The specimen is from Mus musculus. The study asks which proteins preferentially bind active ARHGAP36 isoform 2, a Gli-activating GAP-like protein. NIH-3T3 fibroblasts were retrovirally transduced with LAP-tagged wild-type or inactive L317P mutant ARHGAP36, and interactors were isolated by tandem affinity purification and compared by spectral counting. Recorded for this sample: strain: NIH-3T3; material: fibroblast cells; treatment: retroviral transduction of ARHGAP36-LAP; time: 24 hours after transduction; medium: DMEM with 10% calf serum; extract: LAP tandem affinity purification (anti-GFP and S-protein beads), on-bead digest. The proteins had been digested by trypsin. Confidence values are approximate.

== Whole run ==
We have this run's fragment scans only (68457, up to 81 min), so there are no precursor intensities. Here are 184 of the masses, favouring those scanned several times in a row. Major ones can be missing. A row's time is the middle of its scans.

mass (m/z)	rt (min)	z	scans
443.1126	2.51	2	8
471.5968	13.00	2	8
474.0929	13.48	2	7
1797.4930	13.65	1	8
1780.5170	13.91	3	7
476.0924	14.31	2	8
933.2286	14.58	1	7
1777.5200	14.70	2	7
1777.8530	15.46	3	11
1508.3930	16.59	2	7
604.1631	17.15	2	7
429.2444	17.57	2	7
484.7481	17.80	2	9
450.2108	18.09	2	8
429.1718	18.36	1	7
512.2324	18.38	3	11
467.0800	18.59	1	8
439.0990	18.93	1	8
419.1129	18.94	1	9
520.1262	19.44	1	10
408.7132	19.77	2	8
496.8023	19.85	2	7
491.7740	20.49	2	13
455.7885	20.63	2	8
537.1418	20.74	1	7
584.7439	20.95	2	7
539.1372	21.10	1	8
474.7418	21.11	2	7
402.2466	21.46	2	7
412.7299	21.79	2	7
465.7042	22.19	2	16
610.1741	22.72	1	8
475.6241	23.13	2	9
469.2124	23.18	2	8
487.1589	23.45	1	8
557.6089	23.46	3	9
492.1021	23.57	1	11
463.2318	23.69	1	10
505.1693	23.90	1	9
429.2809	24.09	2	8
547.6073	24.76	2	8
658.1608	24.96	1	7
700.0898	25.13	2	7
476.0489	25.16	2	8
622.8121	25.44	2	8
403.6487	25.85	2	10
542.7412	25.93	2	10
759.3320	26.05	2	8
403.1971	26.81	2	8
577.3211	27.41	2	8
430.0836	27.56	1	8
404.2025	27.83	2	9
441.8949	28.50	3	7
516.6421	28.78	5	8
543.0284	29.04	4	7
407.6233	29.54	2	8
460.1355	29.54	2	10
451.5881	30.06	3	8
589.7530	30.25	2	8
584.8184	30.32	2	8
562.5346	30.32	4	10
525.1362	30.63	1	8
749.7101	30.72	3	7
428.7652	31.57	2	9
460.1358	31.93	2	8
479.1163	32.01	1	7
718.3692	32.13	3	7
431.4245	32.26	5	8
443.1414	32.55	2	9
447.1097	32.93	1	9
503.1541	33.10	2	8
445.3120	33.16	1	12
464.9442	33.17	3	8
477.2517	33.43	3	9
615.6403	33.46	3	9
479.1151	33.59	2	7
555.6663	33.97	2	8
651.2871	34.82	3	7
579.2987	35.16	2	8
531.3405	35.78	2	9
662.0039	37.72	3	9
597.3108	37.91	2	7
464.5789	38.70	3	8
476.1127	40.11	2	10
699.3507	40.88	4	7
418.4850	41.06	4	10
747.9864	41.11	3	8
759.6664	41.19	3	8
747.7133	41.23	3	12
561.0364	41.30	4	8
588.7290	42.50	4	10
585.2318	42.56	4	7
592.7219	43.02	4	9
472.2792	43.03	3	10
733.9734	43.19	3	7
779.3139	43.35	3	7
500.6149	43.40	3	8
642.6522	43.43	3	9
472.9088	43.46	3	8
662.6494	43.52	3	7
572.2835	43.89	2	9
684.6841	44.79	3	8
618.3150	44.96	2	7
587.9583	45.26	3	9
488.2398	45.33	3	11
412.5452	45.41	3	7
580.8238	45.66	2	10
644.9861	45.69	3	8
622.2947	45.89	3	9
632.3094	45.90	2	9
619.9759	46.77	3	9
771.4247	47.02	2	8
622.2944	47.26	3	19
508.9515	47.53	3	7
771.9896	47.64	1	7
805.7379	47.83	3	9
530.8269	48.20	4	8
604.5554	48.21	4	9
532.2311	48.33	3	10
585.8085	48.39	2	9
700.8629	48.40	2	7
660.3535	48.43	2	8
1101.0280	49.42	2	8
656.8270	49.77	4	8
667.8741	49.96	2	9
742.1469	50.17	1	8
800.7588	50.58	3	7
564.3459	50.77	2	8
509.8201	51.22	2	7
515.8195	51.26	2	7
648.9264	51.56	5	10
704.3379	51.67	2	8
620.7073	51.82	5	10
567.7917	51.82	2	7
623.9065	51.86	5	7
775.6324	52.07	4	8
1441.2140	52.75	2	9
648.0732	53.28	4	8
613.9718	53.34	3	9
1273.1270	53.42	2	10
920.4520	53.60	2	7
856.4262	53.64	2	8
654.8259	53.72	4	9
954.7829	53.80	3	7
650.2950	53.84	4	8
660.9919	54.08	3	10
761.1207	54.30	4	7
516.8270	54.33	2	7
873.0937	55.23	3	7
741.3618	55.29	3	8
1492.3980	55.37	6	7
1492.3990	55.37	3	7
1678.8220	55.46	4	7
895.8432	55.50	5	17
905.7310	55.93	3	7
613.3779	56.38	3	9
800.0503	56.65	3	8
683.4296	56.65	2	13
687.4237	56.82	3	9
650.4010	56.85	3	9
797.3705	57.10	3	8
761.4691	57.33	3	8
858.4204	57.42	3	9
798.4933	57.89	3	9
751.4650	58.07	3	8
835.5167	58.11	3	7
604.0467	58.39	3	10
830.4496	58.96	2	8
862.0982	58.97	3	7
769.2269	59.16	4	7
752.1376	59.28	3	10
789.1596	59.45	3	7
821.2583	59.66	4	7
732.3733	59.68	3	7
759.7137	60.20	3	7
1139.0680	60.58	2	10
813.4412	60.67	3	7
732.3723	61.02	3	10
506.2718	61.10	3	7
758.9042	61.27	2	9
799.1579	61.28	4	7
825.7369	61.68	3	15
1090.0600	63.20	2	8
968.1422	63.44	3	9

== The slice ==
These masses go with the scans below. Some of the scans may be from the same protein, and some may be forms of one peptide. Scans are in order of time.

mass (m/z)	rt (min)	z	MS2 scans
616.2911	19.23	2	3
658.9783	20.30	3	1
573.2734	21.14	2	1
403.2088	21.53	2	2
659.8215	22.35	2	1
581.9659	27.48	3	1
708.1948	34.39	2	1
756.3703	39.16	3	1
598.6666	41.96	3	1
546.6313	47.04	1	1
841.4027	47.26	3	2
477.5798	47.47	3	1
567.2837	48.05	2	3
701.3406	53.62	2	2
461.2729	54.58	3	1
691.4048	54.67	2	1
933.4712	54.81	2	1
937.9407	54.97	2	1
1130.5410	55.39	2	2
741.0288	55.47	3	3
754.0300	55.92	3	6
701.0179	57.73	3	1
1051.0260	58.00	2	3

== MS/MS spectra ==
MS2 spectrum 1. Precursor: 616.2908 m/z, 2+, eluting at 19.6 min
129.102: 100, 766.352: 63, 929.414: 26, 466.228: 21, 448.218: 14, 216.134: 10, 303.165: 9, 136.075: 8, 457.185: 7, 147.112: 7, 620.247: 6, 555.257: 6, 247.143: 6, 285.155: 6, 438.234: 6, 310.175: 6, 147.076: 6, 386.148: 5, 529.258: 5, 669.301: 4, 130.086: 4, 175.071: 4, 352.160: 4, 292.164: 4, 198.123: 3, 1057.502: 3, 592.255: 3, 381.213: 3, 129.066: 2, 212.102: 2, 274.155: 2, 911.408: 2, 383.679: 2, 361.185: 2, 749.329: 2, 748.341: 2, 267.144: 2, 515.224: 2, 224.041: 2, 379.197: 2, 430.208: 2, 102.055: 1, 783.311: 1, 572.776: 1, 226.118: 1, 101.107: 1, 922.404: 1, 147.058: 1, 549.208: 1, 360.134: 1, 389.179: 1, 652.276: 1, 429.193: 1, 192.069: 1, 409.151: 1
Peptide candidates: unknown

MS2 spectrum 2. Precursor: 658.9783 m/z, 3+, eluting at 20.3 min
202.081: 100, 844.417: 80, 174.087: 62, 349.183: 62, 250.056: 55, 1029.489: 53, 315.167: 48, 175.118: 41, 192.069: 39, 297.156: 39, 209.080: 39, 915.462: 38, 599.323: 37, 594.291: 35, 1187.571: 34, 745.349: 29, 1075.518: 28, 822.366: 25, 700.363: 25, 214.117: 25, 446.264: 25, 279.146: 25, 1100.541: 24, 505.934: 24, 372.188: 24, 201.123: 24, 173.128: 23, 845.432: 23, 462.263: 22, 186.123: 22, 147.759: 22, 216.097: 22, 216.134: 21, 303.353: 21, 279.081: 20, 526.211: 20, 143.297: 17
Peptide candidates:
- NSLGNSSGASANAGSTHISSR [high, 99%]
From: Homeobox protein Hox-A5 (Hoxa5, P09021)
Explained peaks:
- internal-SL-CO, 173.128
- a(2), 174.087
- y(1), 175.118
- internal-SL, 201.123
- b(2), 202.081
- internal-SGA, 216.097
- b(3)-H2O, 297.156
- b(3), 315.167
- y(3), 349.183
- b(4), 372.188
- y(4), 462.263
- y(12)^2+, 594.291
- y(5), 599.323
- y(6), 700.363
- y(16)^2+, 745.349
- y(18)-NH3^2+, 822.366
- y(8), 844.417
- y(9), 915.462
- y(10), 1029.489
- y(11), 1100.541
- y(12), 1187.571

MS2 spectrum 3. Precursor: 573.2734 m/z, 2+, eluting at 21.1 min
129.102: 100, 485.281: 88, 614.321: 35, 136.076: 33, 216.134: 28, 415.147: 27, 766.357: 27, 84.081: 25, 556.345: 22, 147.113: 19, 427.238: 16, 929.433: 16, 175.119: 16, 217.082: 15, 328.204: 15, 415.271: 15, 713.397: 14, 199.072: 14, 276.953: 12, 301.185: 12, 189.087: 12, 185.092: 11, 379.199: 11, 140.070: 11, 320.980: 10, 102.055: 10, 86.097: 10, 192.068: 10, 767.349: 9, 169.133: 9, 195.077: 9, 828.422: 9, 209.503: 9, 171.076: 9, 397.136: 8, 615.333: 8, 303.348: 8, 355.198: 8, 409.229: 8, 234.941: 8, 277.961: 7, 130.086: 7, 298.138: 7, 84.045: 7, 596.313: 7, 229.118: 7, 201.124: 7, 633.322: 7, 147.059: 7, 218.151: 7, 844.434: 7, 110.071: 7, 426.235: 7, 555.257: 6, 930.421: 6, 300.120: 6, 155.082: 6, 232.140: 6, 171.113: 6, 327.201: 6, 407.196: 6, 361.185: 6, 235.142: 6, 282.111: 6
Peptide candidates:
- ESTDVEPGVGR [high, 99%]
From: Dedicator of cytokinesis protein 8 (Dock8, Q8C147)
Explained peaks:
- imm. E-H2O, 84.045
- a(1), 102.055
- y(1), 175.119
- a(2), 189.087
- b(2)-H2O, 199.072
- b(2), 217.082
- y(2), 232.140
- b(3)-H2O, 300.120
- b(4)-H2O, 415.147
- y(5), 485.281
- y(6)-H2O, 596.313
- y(6), 614.321
- y(7), 713.397
- y(8), 828.422

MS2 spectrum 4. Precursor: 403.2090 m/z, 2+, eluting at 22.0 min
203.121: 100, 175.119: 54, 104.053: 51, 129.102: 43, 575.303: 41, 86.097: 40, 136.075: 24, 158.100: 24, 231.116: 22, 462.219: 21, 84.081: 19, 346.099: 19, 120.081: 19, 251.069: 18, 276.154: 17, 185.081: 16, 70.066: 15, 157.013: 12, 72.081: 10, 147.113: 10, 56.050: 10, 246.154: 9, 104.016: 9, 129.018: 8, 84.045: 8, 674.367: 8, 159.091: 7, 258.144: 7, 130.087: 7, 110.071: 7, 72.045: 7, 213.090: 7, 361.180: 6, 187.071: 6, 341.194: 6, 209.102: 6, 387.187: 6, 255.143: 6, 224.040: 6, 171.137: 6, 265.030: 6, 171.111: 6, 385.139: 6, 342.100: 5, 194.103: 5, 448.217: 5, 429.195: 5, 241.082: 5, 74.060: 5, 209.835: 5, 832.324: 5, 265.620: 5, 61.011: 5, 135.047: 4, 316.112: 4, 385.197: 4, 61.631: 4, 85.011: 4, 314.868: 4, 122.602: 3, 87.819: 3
Peptide candidates:
- MVIGEEK [high, 98%]
From: Phosphatidate cytidylyltransferase, mitochondrial (Tamm41, Q3TUH1)
Explained peaks:
- imm. V, 72.081
- imm. E-H2O, 84.045
- imm. K-NH3, 84.081
- imm. L/I, 86.097
- imm. M, 104.053
- y(1)-H2O, 129.102
- y(1)-NH3, 130.087
- y(1), 147.113
- internal-IG, 171.111
- internal-GE, 187.071
- a(2), 203.121
- b(2), 231.116
- y(2)-H2O, 258.144
- y(2), 276.154
- internal-GEE, 316.112
- y(3)-H2O, 387.187
- internal-IGEE, 429.195
- y(4), 462.219
- y(5), 575.303
- y(6), 674.367

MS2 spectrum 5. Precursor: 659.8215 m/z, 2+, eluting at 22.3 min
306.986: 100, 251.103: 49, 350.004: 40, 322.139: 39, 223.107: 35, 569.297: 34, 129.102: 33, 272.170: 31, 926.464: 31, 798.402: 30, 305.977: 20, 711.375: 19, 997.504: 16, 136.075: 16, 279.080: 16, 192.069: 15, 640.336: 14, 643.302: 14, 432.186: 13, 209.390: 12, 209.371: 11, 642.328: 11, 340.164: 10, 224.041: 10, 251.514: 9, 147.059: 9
Peptide candidates:
- SYAAGASAAPAEPR [high, 99%]
From: Homeobox protein Hox-A5 (Hoxa5, P09021)
Explained peaks:
- imm. Y, 136.075
- a(2), 223.107
- b(2), 251.103
- y(2), 272.170
- b(3), 322.139
- b(5)-H2O, 432.186
- y(5), 569.297
- y(6), 640.336
- y(7), 711.375
- y(8), 798.402
- y(10), 926.464
- y(11), 997.504

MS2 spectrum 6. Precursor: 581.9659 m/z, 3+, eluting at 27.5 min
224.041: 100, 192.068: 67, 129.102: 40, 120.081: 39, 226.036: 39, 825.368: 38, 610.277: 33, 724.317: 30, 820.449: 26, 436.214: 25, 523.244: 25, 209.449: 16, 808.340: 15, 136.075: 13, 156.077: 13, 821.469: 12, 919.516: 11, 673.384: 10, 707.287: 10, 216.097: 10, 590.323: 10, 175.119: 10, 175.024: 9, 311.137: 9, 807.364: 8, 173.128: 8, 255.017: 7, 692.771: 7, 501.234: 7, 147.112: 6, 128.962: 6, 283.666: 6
Peptide candidates:
- KVLGSSTFVTNSSSSSR [high, 99%]
From: PCNA-associated factor (Pclaf, Q9CQX4)
Explained peaks:
- imm. F, 120.081
- y(1), 175.119
- internal-TN, 216.097
- y(4), 436.214
- y(5), 523.244
- y(6), 610.277
- b(7), 673.384
- y(7)-NH3, 707.287
- y(7), 724.317
- y(8)-H2O, 807.364
- y(8)-NH3, 808.340
- b(8), 820.449
- y(8), 825.368
- b(9), 919.516

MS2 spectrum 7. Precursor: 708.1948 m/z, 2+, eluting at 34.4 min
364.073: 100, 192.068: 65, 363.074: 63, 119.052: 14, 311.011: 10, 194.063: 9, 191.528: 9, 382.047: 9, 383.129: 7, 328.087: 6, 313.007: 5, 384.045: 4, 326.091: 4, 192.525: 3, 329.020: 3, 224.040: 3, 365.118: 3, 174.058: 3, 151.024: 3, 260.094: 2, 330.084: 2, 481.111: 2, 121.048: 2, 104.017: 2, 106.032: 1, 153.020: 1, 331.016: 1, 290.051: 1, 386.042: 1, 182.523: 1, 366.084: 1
Peptide candidates: unidentified

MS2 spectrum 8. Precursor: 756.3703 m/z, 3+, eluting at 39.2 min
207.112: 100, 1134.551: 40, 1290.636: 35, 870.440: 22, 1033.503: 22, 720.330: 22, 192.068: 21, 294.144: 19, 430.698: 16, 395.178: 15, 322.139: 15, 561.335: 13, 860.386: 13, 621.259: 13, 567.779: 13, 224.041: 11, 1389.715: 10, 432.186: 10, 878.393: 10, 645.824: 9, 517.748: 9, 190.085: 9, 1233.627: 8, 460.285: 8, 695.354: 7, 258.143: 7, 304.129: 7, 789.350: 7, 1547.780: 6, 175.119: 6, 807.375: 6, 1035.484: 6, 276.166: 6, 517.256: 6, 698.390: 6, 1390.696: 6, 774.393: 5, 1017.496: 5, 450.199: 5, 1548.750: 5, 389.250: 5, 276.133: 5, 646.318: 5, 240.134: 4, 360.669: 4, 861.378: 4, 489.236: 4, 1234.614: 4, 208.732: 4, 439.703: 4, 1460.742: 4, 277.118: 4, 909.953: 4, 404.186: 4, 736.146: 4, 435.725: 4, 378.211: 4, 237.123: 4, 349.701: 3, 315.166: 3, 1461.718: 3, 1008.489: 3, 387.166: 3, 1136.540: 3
Peptide candidates: no confident match

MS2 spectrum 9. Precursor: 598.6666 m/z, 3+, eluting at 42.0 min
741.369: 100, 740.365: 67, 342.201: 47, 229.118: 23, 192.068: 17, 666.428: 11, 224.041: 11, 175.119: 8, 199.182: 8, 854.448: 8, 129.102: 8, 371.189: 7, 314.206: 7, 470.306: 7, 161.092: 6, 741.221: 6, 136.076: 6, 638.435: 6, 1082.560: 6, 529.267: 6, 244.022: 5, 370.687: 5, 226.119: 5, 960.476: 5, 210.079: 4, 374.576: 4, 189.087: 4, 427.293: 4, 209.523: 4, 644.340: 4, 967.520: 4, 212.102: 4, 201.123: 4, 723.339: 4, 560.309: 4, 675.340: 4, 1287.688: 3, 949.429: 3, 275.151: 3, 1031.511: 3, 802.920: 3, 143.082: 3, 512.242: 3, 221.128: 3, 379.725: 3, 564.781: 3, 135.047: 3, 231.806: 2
Peptide candidates:
- RVTIPVPAGVEDGQTVR [fairly high, 90%]
From: DnaJ homolog subfamily A member 3, mitochondrial (Dnaja3, Q99M87)
Explained peaks:
- y(1), 175.119
- b(4), 470.306
- y(5), 560.309
- y(11)^2+, 564.781
- a(6), 638.435
- b(6), 666.428
- y(6), 675.340
- y(9), 960.476
- y(10), 1031.511

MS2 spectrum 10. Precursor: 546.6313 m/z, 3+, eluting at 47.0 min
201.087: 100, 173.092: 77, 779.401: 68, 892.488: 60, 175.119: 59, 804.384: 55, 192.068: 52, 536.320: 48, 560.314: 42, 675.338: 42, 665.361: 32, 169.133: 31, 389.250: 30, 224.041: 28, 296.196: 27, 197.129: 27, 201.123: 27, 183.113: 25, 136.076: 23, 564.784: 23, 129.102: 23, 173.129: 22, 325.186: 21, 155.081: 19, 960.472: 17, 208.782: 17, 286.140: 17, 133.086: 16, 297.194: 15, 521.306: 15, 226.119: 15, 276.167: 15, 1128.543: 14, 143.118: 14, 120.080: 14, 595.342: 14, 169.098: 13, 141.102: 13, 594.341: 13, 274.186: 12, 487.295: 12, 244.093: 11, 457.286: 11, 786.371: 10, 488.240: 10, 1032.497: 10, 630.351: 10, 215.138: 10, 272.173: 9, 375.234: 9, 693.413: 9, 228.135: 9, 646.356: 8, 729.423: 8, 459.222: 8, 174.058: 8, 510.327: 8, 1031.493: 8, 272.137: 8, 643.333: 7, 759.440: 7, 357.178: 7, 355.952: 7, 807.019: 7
Relative to scan 9, this peptide measures about 156.11 Da lighter. Recurring here: that scan's y(1), y(5), y(6), y(9) and y(11)^2+. Moved by the same mass: scan 9's b(6) to 510.327 (b(5) here).
Peptide candidates:
- VTIPVPAGVEDGQTVR [high, 99%]
From: DnaJ homolog subfamily A member 3, mitochondrial (Dnaja3, Q99M87)
Explained peaks:
- a(2), 173.129
- y(1), 175.119
- b(2)-H2O, 183.113
- b(2), 201.123
- internal-PAG, 226.119
- internal-AGV, 228.135
- y(2), 274.186
- internal-GVE, 286.140
- b(3)-H2O, 296.196
- internal-VPAG, 325.186
- internal-AGVE, 357.178
- y(3), 375.234
- b(5), 510.327
- internal-PVPAGV, 521.306
- y(5), 560.314
- y(11)^2+, 564.784
- y(6), 675.338
- y(7)-H2O, 786.371
- y(7), 804.384
- y(9), 960.472

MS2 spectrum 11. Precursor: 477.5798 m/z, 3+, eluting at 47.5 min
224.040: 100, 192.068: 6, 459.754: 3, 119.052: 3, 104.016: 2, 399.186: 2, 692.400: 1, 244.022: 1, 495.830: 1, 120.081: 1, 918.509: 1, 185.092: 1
Peptide candidates:
- GGPSVDPEELFRK [low, 60%]
From: DnaJ homolog subfamily A member 3, mitochondrial (Dnaja3, Q99M87), if the peptide is right
Explained peaks:
- imm. F, 120.081
- y(7)^2+, 459.754
- y(5), 692.400
- y(7), 918.509

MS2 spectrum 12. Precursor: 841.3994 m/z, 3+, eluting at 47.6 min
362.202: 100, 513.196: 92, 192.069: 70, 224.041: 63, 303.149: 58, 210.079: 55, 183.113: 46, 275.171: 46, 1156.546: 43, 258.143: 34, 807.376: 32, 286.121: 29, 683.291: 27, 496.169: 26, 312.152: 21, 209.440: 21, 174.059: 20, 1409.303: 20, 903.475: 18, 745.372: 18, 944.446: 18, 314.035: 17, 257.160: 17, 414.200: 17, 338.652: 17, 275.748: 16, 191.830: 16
Peptide candidates: unassigned

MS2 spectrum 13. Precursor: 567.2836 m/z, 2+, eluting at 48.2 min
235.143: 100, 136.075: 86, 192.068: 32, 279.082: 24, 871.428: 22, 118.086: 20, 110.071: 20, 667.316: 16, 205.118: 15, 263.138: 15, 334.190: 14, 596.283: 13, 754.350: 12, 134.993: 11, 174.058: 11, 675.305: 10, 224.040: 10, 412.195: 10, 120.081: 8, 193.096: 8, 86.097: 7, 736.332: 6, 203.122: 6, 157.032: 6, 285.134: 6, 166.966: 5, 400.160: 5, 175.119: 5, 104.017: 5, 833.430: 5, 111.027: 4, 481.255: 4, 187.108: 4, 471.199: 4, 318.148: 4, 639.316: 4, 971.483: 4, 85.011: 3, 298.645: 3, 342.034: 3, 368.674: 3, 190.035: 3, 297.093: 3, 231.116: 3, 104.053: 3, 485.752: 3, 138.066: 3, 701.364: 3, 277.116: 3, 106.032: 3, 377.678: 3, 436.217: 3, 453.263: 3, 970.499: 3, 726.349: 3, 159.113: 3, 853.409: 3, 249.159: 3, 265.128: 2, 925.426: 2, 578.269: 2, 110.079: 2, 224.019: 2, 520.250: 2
Peptide candidates:
- YVPVHFDASV [high, 98%]
From: Ribonuclease pancreatic (RNASE1, P61823, Bos taurus), a common contaminant
Explained peaks:
- imm. H, 110.071
- y(1), 118.086
- imm. F, 120.081
- imm. Y, 136.075
- y(2)-H2O, 187.108
- y(2), 205.118
- a(2), 235.143
- b(2), 263.138
- internal-HF, 285.134
- internal-HFD, 400.160
- y(8)^2+, 436.217
- internal-HFDA, 471.199
- internal-PVHF, 481.255
- y(9)^2+, 485.752
- internal-PVHFD, 596.283
- internal-PVHFDA, 667.316
- y(6), 675.305
- y(8), 871.428
- y(9), 970.499

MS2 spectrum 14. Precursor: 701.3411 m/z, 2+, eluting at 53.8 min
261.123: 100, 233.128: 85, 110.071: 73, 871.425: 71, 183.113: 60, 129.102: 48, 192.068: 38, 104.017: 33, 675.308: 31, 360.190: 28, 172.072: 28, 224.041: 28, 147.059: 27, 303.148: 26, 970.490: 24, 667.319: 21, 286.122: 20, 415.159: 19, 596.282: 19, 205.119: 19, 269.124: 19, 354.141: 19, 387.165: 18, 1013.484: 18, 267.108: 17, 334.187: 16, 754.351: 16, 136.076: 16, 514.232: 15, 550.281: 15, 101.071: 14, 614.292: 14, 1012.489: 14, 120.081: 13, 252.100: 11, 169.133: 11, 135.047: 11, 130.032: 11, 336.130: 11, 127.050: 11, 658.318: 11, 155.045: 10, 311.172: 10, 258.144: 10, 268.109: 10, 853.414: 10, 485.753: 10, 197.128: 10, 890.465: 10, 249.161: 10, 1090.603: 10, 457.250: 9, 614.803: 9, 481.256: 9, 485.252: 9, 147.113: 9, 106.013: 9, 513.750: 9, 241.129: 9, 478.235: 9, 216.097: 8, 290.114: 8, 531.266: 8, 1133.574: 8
Against scan 13, this peptide measures about 268.12 Da heavier. The peaks in common include scan 13's y(2), y(6), y(8), y(9) and y(9)^2+.
Peptide candidates:
- GNPYVPVHFDASV [high, 99%]
From: Ribonuclease pancreatic (RNASE1, P61823, Bos taurus), a common contaminant
Explained peaks:
- imm. H, 110.071
- imm. F, 120.081
- imm. Y, 136.076
- b(2)-NH3, 155.045
- b(2), 172.072
- y(2), 205.119
- a(3), 241.129
- b(3)-NH3, 252.100
- y(3)-H2O, 258.144
- b(3), 269.124
- internal-PVH, 334.187
- internal-PYV, 360.190
- b(4)-NH3, 415.159
- internal-PVHF, 481.256
- y(9)^2+, 485.753
- b(5)-NH3, 514.232
- internal-PVHFD, 596.282
- internal-PVHFDA, 667.319
- y(6), 675.308
- y(8)-H2O, 853.414
- y(8), 871.425
- y(9), 970.490
- y(10), 1133.574

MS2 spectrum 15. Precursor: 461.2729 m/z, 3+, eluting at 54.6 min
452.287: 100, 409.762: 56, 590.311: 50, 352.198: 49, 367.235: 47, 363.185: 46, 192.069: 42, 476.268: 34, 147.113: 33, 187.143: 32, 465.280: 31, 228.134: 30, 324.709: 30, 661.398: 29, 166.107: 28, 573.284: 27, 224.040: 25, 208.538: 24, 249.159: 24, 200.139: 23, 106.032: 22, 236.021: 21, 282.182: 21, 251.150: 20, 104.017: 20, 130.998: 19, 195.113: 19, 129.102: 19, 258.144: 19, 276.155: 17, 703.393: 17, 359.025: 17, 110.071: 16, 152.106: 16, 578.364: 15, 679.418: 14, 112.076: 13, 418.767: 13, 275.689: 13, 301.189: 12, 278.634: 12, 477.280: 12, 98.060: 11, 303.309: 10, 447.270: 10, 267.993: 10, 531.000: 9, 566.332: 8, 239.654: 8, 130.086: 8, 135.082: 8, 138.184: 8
Peptide candidates:
- TLHLLTLNLSEK [high, 99%]
From: Fasciculation and elongation protein zeta-2 (Fez2, Q6TYB5)
Explained peaks:
- imm. H, 110.071
- y(1)-H2O, 129.102
- y(1)-NH3, 130.086
- y(1), 147.113
- a(2), 187.143
- y(2)-H2O, 258.144
- y(2), 276.155
- b(3), 352.198
- y(3), 363.185
- b(4)-H2O, 447.270
- b(4), 465.280
- y(4), 476.268
- y(5)-NH3, 573.284
- b(5), 578.364
- y(5), 590.311
- b(6)-H2O, 661.398
- b(6), 679.418
- y(6), 703.393

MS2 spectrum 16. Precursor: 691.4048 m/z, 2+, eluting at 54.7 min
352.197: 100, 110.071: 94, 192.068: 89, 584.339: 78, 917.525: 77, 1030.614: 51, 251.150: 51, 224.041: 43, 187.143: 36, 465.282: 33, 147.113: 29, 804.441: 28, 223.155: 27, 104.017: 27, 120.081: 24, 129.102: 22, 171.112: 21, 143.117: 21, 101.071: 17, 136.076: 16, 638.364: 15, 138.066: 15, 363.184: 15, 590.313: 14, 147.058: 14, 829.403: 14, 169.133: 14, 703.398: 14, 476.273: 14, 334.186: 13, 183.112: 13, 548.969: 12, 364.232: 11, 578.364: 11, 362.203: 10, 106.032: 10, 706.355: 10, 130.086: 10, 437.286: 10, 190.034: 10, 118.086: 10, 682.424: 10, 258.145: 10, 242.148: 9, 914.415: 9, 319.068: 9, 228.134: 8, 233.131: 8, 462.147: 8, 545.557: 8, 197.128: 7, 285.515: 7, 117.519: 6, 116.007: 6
Same neutral mass as scan 15, in a different charge state and at about the same time. The peaks in common include that scan's b(3), b(4), b(5), y(1), y(3), y(4), y(5) and y(6).
Peptide candidates:
- TLHLLTLNLSEK [high, 99%]
From: Fasciculation and elongation protein zeta-2 (Fez2, Q6TYB5)
Explained peaks:
- imm. H, 110.071
- y(1)-H2O, 129.102
- y(1)-NH3, 130.086
- y(1), 147.113
- a(2), 187.143
- b(2)-H2O, 197.128
- internal-LH-CO, 223.155
- internal-LN, 228.134
- internal-LH, 251.150
- y(2)-H2O, 258.145
- b(3)-H2O, 334.186
- b(3), 352.197
- y(3), 363.184
- internal-LHL, 364.232
- a(4), 437.286
- b(4), 465.282
- y(4), 476.273
- b(5), 578.364
- y(10)^2+, 584.339
- y(5), 590.313
- y(6), 703.398
- y(7), 804.441
- y(8), 917.525
- y(9), 1030.614

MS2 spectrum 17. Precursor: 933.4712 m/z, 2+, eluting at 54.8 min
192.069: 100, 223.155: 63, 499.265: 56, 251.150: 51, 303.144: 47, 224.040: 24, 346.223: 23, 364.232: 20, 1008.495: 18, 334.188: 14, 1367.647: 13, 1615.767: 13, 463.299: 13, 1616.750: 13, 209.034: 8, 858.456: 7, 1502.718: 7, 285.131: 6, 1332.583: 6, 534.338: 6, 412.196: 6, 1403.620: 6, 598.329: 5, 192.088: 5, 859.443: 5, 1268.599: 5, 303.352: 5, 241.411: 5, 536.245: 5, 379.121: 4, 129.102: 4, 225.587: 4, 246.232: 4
Peptide candidates:
- HIIVAC(pam)EGNPYVPVHF [high, 99%]
From: Ribonuclease pancreatic (RNASE1, P61823, Bos taurus), a common contaminant
Explained peaks:
- a(2), 223.155
- b(2), 251.150
- y(2)-H2O, 285.131
- y(2), 303.144
- internal-PVH, 334.188
- b(3)-H2O, 346.223
- b(3), 364.232
- b(4), 463.299
- y(4), 499.265
- b(5), 534.338
- y(5), 598.329
- y(7), 858.456
- b(9), 1008.495
- b(11), 1268.599
- y(11), 1332.583
- b(12), 1367.647
- y(12), 1403.620
- y(13), 1502.718
- y(14), 1615.767

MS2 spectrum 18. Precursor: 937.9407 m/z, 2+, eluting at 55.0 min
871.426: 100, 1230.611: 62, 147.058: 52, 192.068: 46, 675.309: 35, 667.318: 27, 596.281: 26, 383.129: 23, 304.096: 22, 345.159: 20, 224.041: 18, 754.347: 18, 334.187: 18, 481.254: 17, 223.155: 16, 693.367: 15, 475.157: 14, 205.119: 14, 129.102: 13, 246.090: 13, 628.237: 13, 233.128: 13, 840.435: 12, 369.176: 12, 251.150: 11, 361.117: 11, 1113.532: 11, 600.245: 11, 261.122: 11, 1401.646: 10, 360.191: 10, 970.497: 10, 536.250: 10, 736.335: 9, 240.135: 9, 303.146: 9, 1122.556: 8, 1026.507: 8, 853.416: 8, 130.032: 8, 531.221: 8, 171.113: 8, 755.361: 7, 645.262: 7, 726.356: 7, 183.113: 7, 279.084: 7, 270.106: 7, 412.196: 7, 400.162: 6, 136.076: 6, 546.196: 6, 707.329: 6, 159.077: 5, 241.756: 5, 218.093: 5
Compared with scan 14, the neutral mass is about 473.20 Da heavier. The peaks in common include that scan's y(2), y(6), y(8) and y(9). Moved by the same mass: scan 14's b(2) to 645.262 (b(6) here).
Peptide candidates:
- VAC(pam)EGNPYVPVHFDASV [high, 99%]
From: Ribonuclease pancreatic (RNASE1, P61823, Bos taurus), a common contaminant
Explained peaks:
- imm. Y, 136.076
- b(2), 171.113
- y(2), 205.119
- internal-PVH, 334.187
- b(3), 345.159
- internal-PYV, 360.191
- internal-C(pam)EG, 361.117
- internal-HFD, 400.162
- internal-C(pam)EGN, 475.157
- internal-PVHF, 481.254
- b(5), 531.221
- internal-PVHFD, 596.281
- b(6)-NH3, 628.237
- b(6), 645.262
- internal-PVHFDA, 667.318
- y(6), 675.309
- internal-PYVPVH, 693.367
- y(8)-H2O, 853.416
- y(8), 871.426
- y(9), 970.497
- y(11), 1230.611

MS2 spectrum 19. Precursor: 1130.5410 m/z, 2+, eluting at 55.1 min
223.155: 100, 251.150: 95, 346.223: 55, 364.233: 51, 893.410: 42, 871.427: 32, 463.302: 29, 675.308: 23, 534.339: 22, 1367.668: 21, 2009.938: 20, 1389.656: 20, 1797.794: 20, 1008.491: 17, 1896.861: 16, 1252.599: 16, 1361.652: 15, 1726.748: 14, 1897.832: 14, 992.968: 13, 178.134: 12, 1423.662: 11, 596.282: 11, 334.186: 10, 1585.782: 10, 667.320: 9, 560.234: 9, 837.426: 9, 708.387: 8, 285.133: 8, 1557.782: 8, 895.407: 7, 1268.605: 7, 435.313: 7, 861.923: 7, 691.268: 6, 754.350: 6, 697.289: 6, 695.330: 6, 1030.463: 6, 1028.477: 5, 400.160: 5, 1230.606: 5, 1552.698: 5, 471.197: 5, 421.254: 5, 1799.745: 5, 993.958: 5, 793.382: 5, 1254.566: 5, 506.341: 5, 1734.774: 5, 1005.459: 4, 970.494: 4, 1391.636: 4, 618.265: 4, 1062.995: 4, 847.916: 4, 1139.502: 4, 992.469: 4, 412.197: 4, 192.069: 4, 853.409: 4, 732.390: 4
Peptide candidates: unassigned

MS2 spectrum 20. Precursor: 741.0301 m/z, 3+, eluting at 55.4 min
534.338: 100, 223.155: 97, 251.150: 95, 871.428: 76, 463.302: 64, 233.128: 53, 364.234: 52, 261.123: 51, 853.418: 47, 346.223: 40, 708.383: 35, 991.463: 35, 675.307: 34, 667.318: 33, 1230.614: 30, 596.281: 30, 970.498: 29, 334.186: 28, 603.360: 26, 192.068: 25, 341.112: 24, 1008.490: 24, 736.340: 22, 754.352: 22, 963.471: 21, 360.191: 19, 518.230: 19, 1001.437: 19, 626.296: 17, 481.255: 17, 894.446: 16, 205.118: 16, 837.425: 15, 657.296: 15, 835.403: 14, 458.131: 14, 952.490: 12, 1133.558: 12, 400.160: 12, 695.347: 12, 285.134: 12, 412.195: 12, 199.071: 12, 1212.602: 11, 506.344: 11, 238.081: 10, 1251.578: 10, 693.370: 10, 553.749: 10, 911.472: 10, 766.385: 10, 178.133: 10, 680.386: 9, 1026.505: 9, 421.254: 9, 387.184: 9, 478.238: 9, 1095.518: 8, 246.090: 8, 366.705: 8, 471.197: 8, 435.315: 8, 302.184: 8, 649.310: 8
Against scan 18, this peptide measures about 346.20 Da heavier. Shared peaks include scan 18's y(2), y(6), y(8), y(9) and y(11). Shifted by that mass: scan 18's b(6) to 991.463 (b(9) here).
Peptide candidates:
- HIIVAC(pam)EGN(-nh3)PYVPVHFDASV [medium, 75%]
From: Ribonuclease pancreatic (RNASE1, P61823, Bos taurus), a common contaminant, if the peptide is right
Explained peaks:
- y(2), 205.118
- a(2), 223.155
- internal-PY-CO, 233.128
- internal-AC(pam), 246.090
- b(2), 251.150
- internal-PY, 261.123
- internal-HF, 285.134
- internal-PVH, 334.186
- b(3)-H2O, 346.223
- internal-PYV, 360.191
- b(3), 364.234
- internal-HFD, 400.160
- internal-C(pam)EGN(-nh3), 458.131
- b(4), 463.302
- internal-HFDA, 471.197
- internal-PVHF, 481.255
- a(5), 506.344
- b(5), 534.338
- internal-PVHFD, 596.281
- b(11)^2+, 626.296
- y(6)-H2O, 657.296
- b(12)-NH3^2+, 667.318
- y(6), 675.307
- a(6), 680.386
- internal-PYVPVH, 693.370
- b(6), 708.383
- b(7), 837.425
- y(8)-H2O, 853.418
- y(8), 871.428
- b(8), 894.446
- y(9)-H2O, 952.490
- a(9), 963.471
- y(9), 970.498
- b(9), 991.463
- y(10), 1133.558
- y(11)-H2O, 1212.602
- y(11), 1230.614
- b(11), 1251.578

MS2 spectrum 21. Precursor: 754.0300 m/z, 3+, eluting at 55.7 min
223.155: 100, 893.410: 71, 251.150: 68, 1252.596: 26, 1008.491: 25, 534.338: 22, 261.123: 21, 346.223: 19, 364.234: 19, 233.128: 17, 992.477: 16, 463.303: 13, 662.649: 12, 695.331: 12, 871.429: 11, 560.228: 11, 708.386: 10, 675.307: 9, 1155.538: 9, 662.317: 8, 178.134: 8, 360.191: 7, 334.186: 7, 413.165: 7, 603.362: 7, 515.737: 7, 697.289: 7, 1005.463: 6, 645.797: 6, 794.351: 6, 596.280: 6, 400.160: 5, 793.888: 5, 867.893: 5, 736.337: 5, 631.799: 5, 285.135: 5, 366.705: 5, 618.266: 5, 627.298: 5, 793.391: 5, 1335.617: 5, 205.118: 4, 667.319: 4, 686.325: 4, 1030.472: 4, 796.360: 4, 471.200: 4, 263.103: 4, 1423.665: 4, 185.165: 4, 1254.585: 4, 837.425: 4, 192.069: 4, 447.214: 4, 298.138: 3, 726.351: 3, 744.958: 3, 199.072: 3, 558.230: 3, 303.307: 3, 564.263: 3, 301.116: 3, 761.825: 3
Relative to scan 17, the neutral mass is about 394.14 Da heavier. Shared peaks include that scan's b(2), b(3), b(4), b(5) and b(9). Shifted by that mass: that scan's y(2) to 697.289 (y(6) here), y(4) to 893.410 (y(8) here), y(5) to 992.477 (y(9) here), y(7) to 1252.596 (y(11) here).
Peptide candidates:
- HIIVAC(pam)EGNPYVPVHFDASV plus a sodium ion in place of a proton (+21.982 Da), site not determined [fairly high, 90%]
From: Ribonuclease pancreatic (RNASE1, P61823, Bos taurus), a common contaminant
Explained peaks:
- y(2), 205.118
- a(2), 223.155
- internal-PY-CO, 233.128
- b(2), 251.150
- internal-PY, 261.123
- internal-HF, 285.135
- internal-EGN, 301.116
- internal-PVH, 334.186
- b(3)-H2O, 346.223
- internal-PYV, 360.191
- b(3), 364.234
- y(4), 413.165
- y(8)^2+, 447.214
- b(4), 463.303
- b(5), 534.338
- y(5), 560.228
- internal-PVHFD(na), 618.266
- y(12)-NH3^2+, 675.307
- y(6), 697.289
- b(6), 708.386
- y(7), 796.360
- b(7), 837.425
- y(8), 893.410
- y(9), 992.477
- y(18)^2+, 1005.463
- b(9), 1008.491
- y(10), 1155.538
- y(11), 1252.596
- y(13), 1423.665

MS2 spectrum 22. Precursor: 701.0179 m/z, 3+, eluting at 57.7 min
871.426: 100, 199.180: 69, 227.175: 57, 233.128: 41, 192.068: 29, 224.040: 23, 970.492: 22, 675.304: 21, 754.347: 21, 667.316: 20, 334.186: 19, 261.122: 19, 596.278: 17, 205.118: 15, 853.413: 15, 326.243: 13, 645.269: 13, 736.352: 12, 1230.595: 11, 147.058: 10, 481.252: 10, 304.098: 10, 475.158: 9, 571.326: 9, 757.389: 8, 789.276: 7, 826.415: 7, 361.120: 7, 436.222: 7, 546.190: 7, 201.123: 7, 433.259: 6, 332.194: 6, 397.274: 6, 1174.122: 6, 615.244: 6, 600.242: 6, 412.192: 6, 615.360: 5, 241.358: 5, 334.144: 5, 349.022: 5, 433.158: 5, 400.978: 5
Against scan 18, the neutral mass is about 226.17 Da heavier. Shared peaks include scan 18's y(2), y(6) and y(9). Shifted by that mass: scan 18's b(2) to 397.274 (b(4) here), b(3) to 571.326 (b(5) here), b(5) to 757.389 (b(7) here), b(6) to 871.426 (b(8) here).
Peptide candidates:
- IIVAC(pam)EGNPYVPVHFDASV [high, 99%]
From: Ribonuclease pancreatic (RNASE1, P61823, Bos taurus), a common contaminant
Explained peaks:
- a(2), 199.180
- y(2), 205.118
- b(2), 227.175
- internal-PY-CO, 233.128
- internal-PY, 261.122
- internal-C(pam)E, 304.098
- b(3), 326.243
- internal-PVH, 334.186
- b(4), 397.274
- y(8)^2+, 436.222
- internal-C(pam)EGN, 475.158
- internal-PVHF, 481.252
- b(5), 571.326
- internal-PVHFD, 596.278
- internal-PVHFDA, 667.316
- y(6), 675.304
- b(7), 757.389
- b(8)-H2O, 853.413
- b(8), 871.426
- y(9), 970.492
- b(11), 1230.595

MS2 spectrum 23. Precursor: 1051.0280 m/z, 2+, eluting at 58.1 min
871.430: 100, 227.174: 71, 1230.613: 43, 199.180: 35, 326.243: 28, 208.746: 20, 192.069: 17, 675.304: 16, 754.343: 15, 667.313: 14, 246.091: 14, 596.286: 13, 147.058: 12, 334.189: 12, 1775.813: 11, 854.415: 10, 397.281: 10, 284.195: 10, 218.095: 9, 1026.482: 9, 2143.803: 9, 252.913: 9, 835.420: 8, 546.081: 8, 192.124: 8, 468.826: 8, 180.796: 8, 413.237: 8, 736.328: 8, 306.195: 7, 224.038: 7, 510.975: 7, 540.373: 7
Same neutral mass as scan 22, at another charge and at about the same time. Recurring here: that scan's b(2), b(3), b(4), b(8), b(11) and y(6).
Peptide candidates:
- IIVAC(pam)EGNPYVPVHFDASV [fairly high, 90%]
From: Ribonuclease pancreatic (RNASE1, P61823, Bos taurus), a common contaminant
Explained peaks:
- a(2), 199.180
- internal-AC(pam)-CO, 218.095
- b(2), 227.174
- internal-AC(pam), 246.091
- internal-IVA, 284.195
- b(3), 326.243
- internal-PVH, 334.189
- b(4), 397.281
- internal-PVHFDA, 667.313
- y(6), 675.304
- b(8)-NH3, 854.415
- b(8), 871.430
- b(11), 1230.613
- y(16), 1775.813

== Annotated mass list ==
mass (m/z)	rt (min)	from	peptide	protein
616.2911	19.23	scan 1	unassigned	-
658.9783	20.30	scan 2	NSLGNSSGASANAGSTHISSR	Hoxa5
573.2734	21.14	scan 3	ESTDVEPGVGR	Dock8
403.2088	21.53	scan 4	MVIGEEK	Tamm41
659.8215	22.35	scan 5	SYAAGASAAPAEPR	Hoxa5
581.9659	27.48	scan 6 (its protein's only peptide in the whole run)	KVLGSSTFVTNSSSSSR	Pclaf (rests on one peptide)
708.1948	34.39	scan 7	unassigned	-
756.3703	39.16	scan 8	unassigned	-
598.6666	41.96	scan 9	RVTIPVPAGVEDGQTVR	Dnaja3
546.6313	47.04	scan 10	VTIPVPAGVEDGQTVR	Dnaja3
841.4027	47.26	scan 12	unassigned	-
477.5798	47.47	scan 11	GGPSVDPEELFRK (uncertain)	Dnaja3, if the peptide is right
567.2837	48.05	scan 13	YVPVHFDASV	RNASE1 of Bos taurus, a contaminant
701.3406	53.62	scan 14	GNPYVPVHFDASV	RNASE1 of Bos taurus, a contaminant
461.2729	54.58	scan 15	TLHLLTLNLSEK	Fez2
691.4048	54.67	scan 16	TLHLLTLNLSEK	Fez2
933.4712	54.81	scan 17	HIIVAC(pam)EGNPYVPVHF	RNASE1 of Bos taurus, a contaminant
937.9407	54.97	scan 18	VAC(pam)EGNPYVPVHFDASV	RNASE1 of Bos taurus, a contaminant
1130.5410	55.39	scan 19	unassigned	-
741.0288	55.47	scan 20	HIIVAC(pam)EGN(-nh3)PYVPVHFDASV (uncertain)	RNASE1 of Bos taurus, a contaminant, if the peptide is right
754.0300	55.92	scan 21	HIIVAC(pam)EGNPYVPVHFDASV plus a sodium ion in place of a proton (+21.982 Da), site not determined	RNASE1 of Bos taurus, a contaminant
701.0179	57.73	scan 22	IIVAC(pam)EGNPYVPVHFDASV	RNASE1 of Bos taurus, a contaminant
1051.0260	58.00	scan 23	IIVAC(pam)EGNPYVPVHFDASV	RNASE1 of Bos taurus, a contaminant

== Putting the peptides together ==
- Scans 2 and 5: 2 peptides of Homeobox protein Hox-A5 (Hoxa5, P09021). These scans cover residues 72-85 and 120-140 of its 270 residues.
- Scans 9 and 10: 2 peptides of DnaJ homolog subfamily A member 3, mitochondrial (Dnaja3, Q99M87). These scans cover residues 303-319 of its 480 residues. Scan 11 may belong here too.
- Scans 13, 14, 17, 18, 21, 22 and 23: 6 peptides of Ribonuclease pancreatic (RNASE1, P61823, Bos taurus), a common contaminant. These scans cover residues 131-150 of its 150 residues. Scan 20 may belong here too.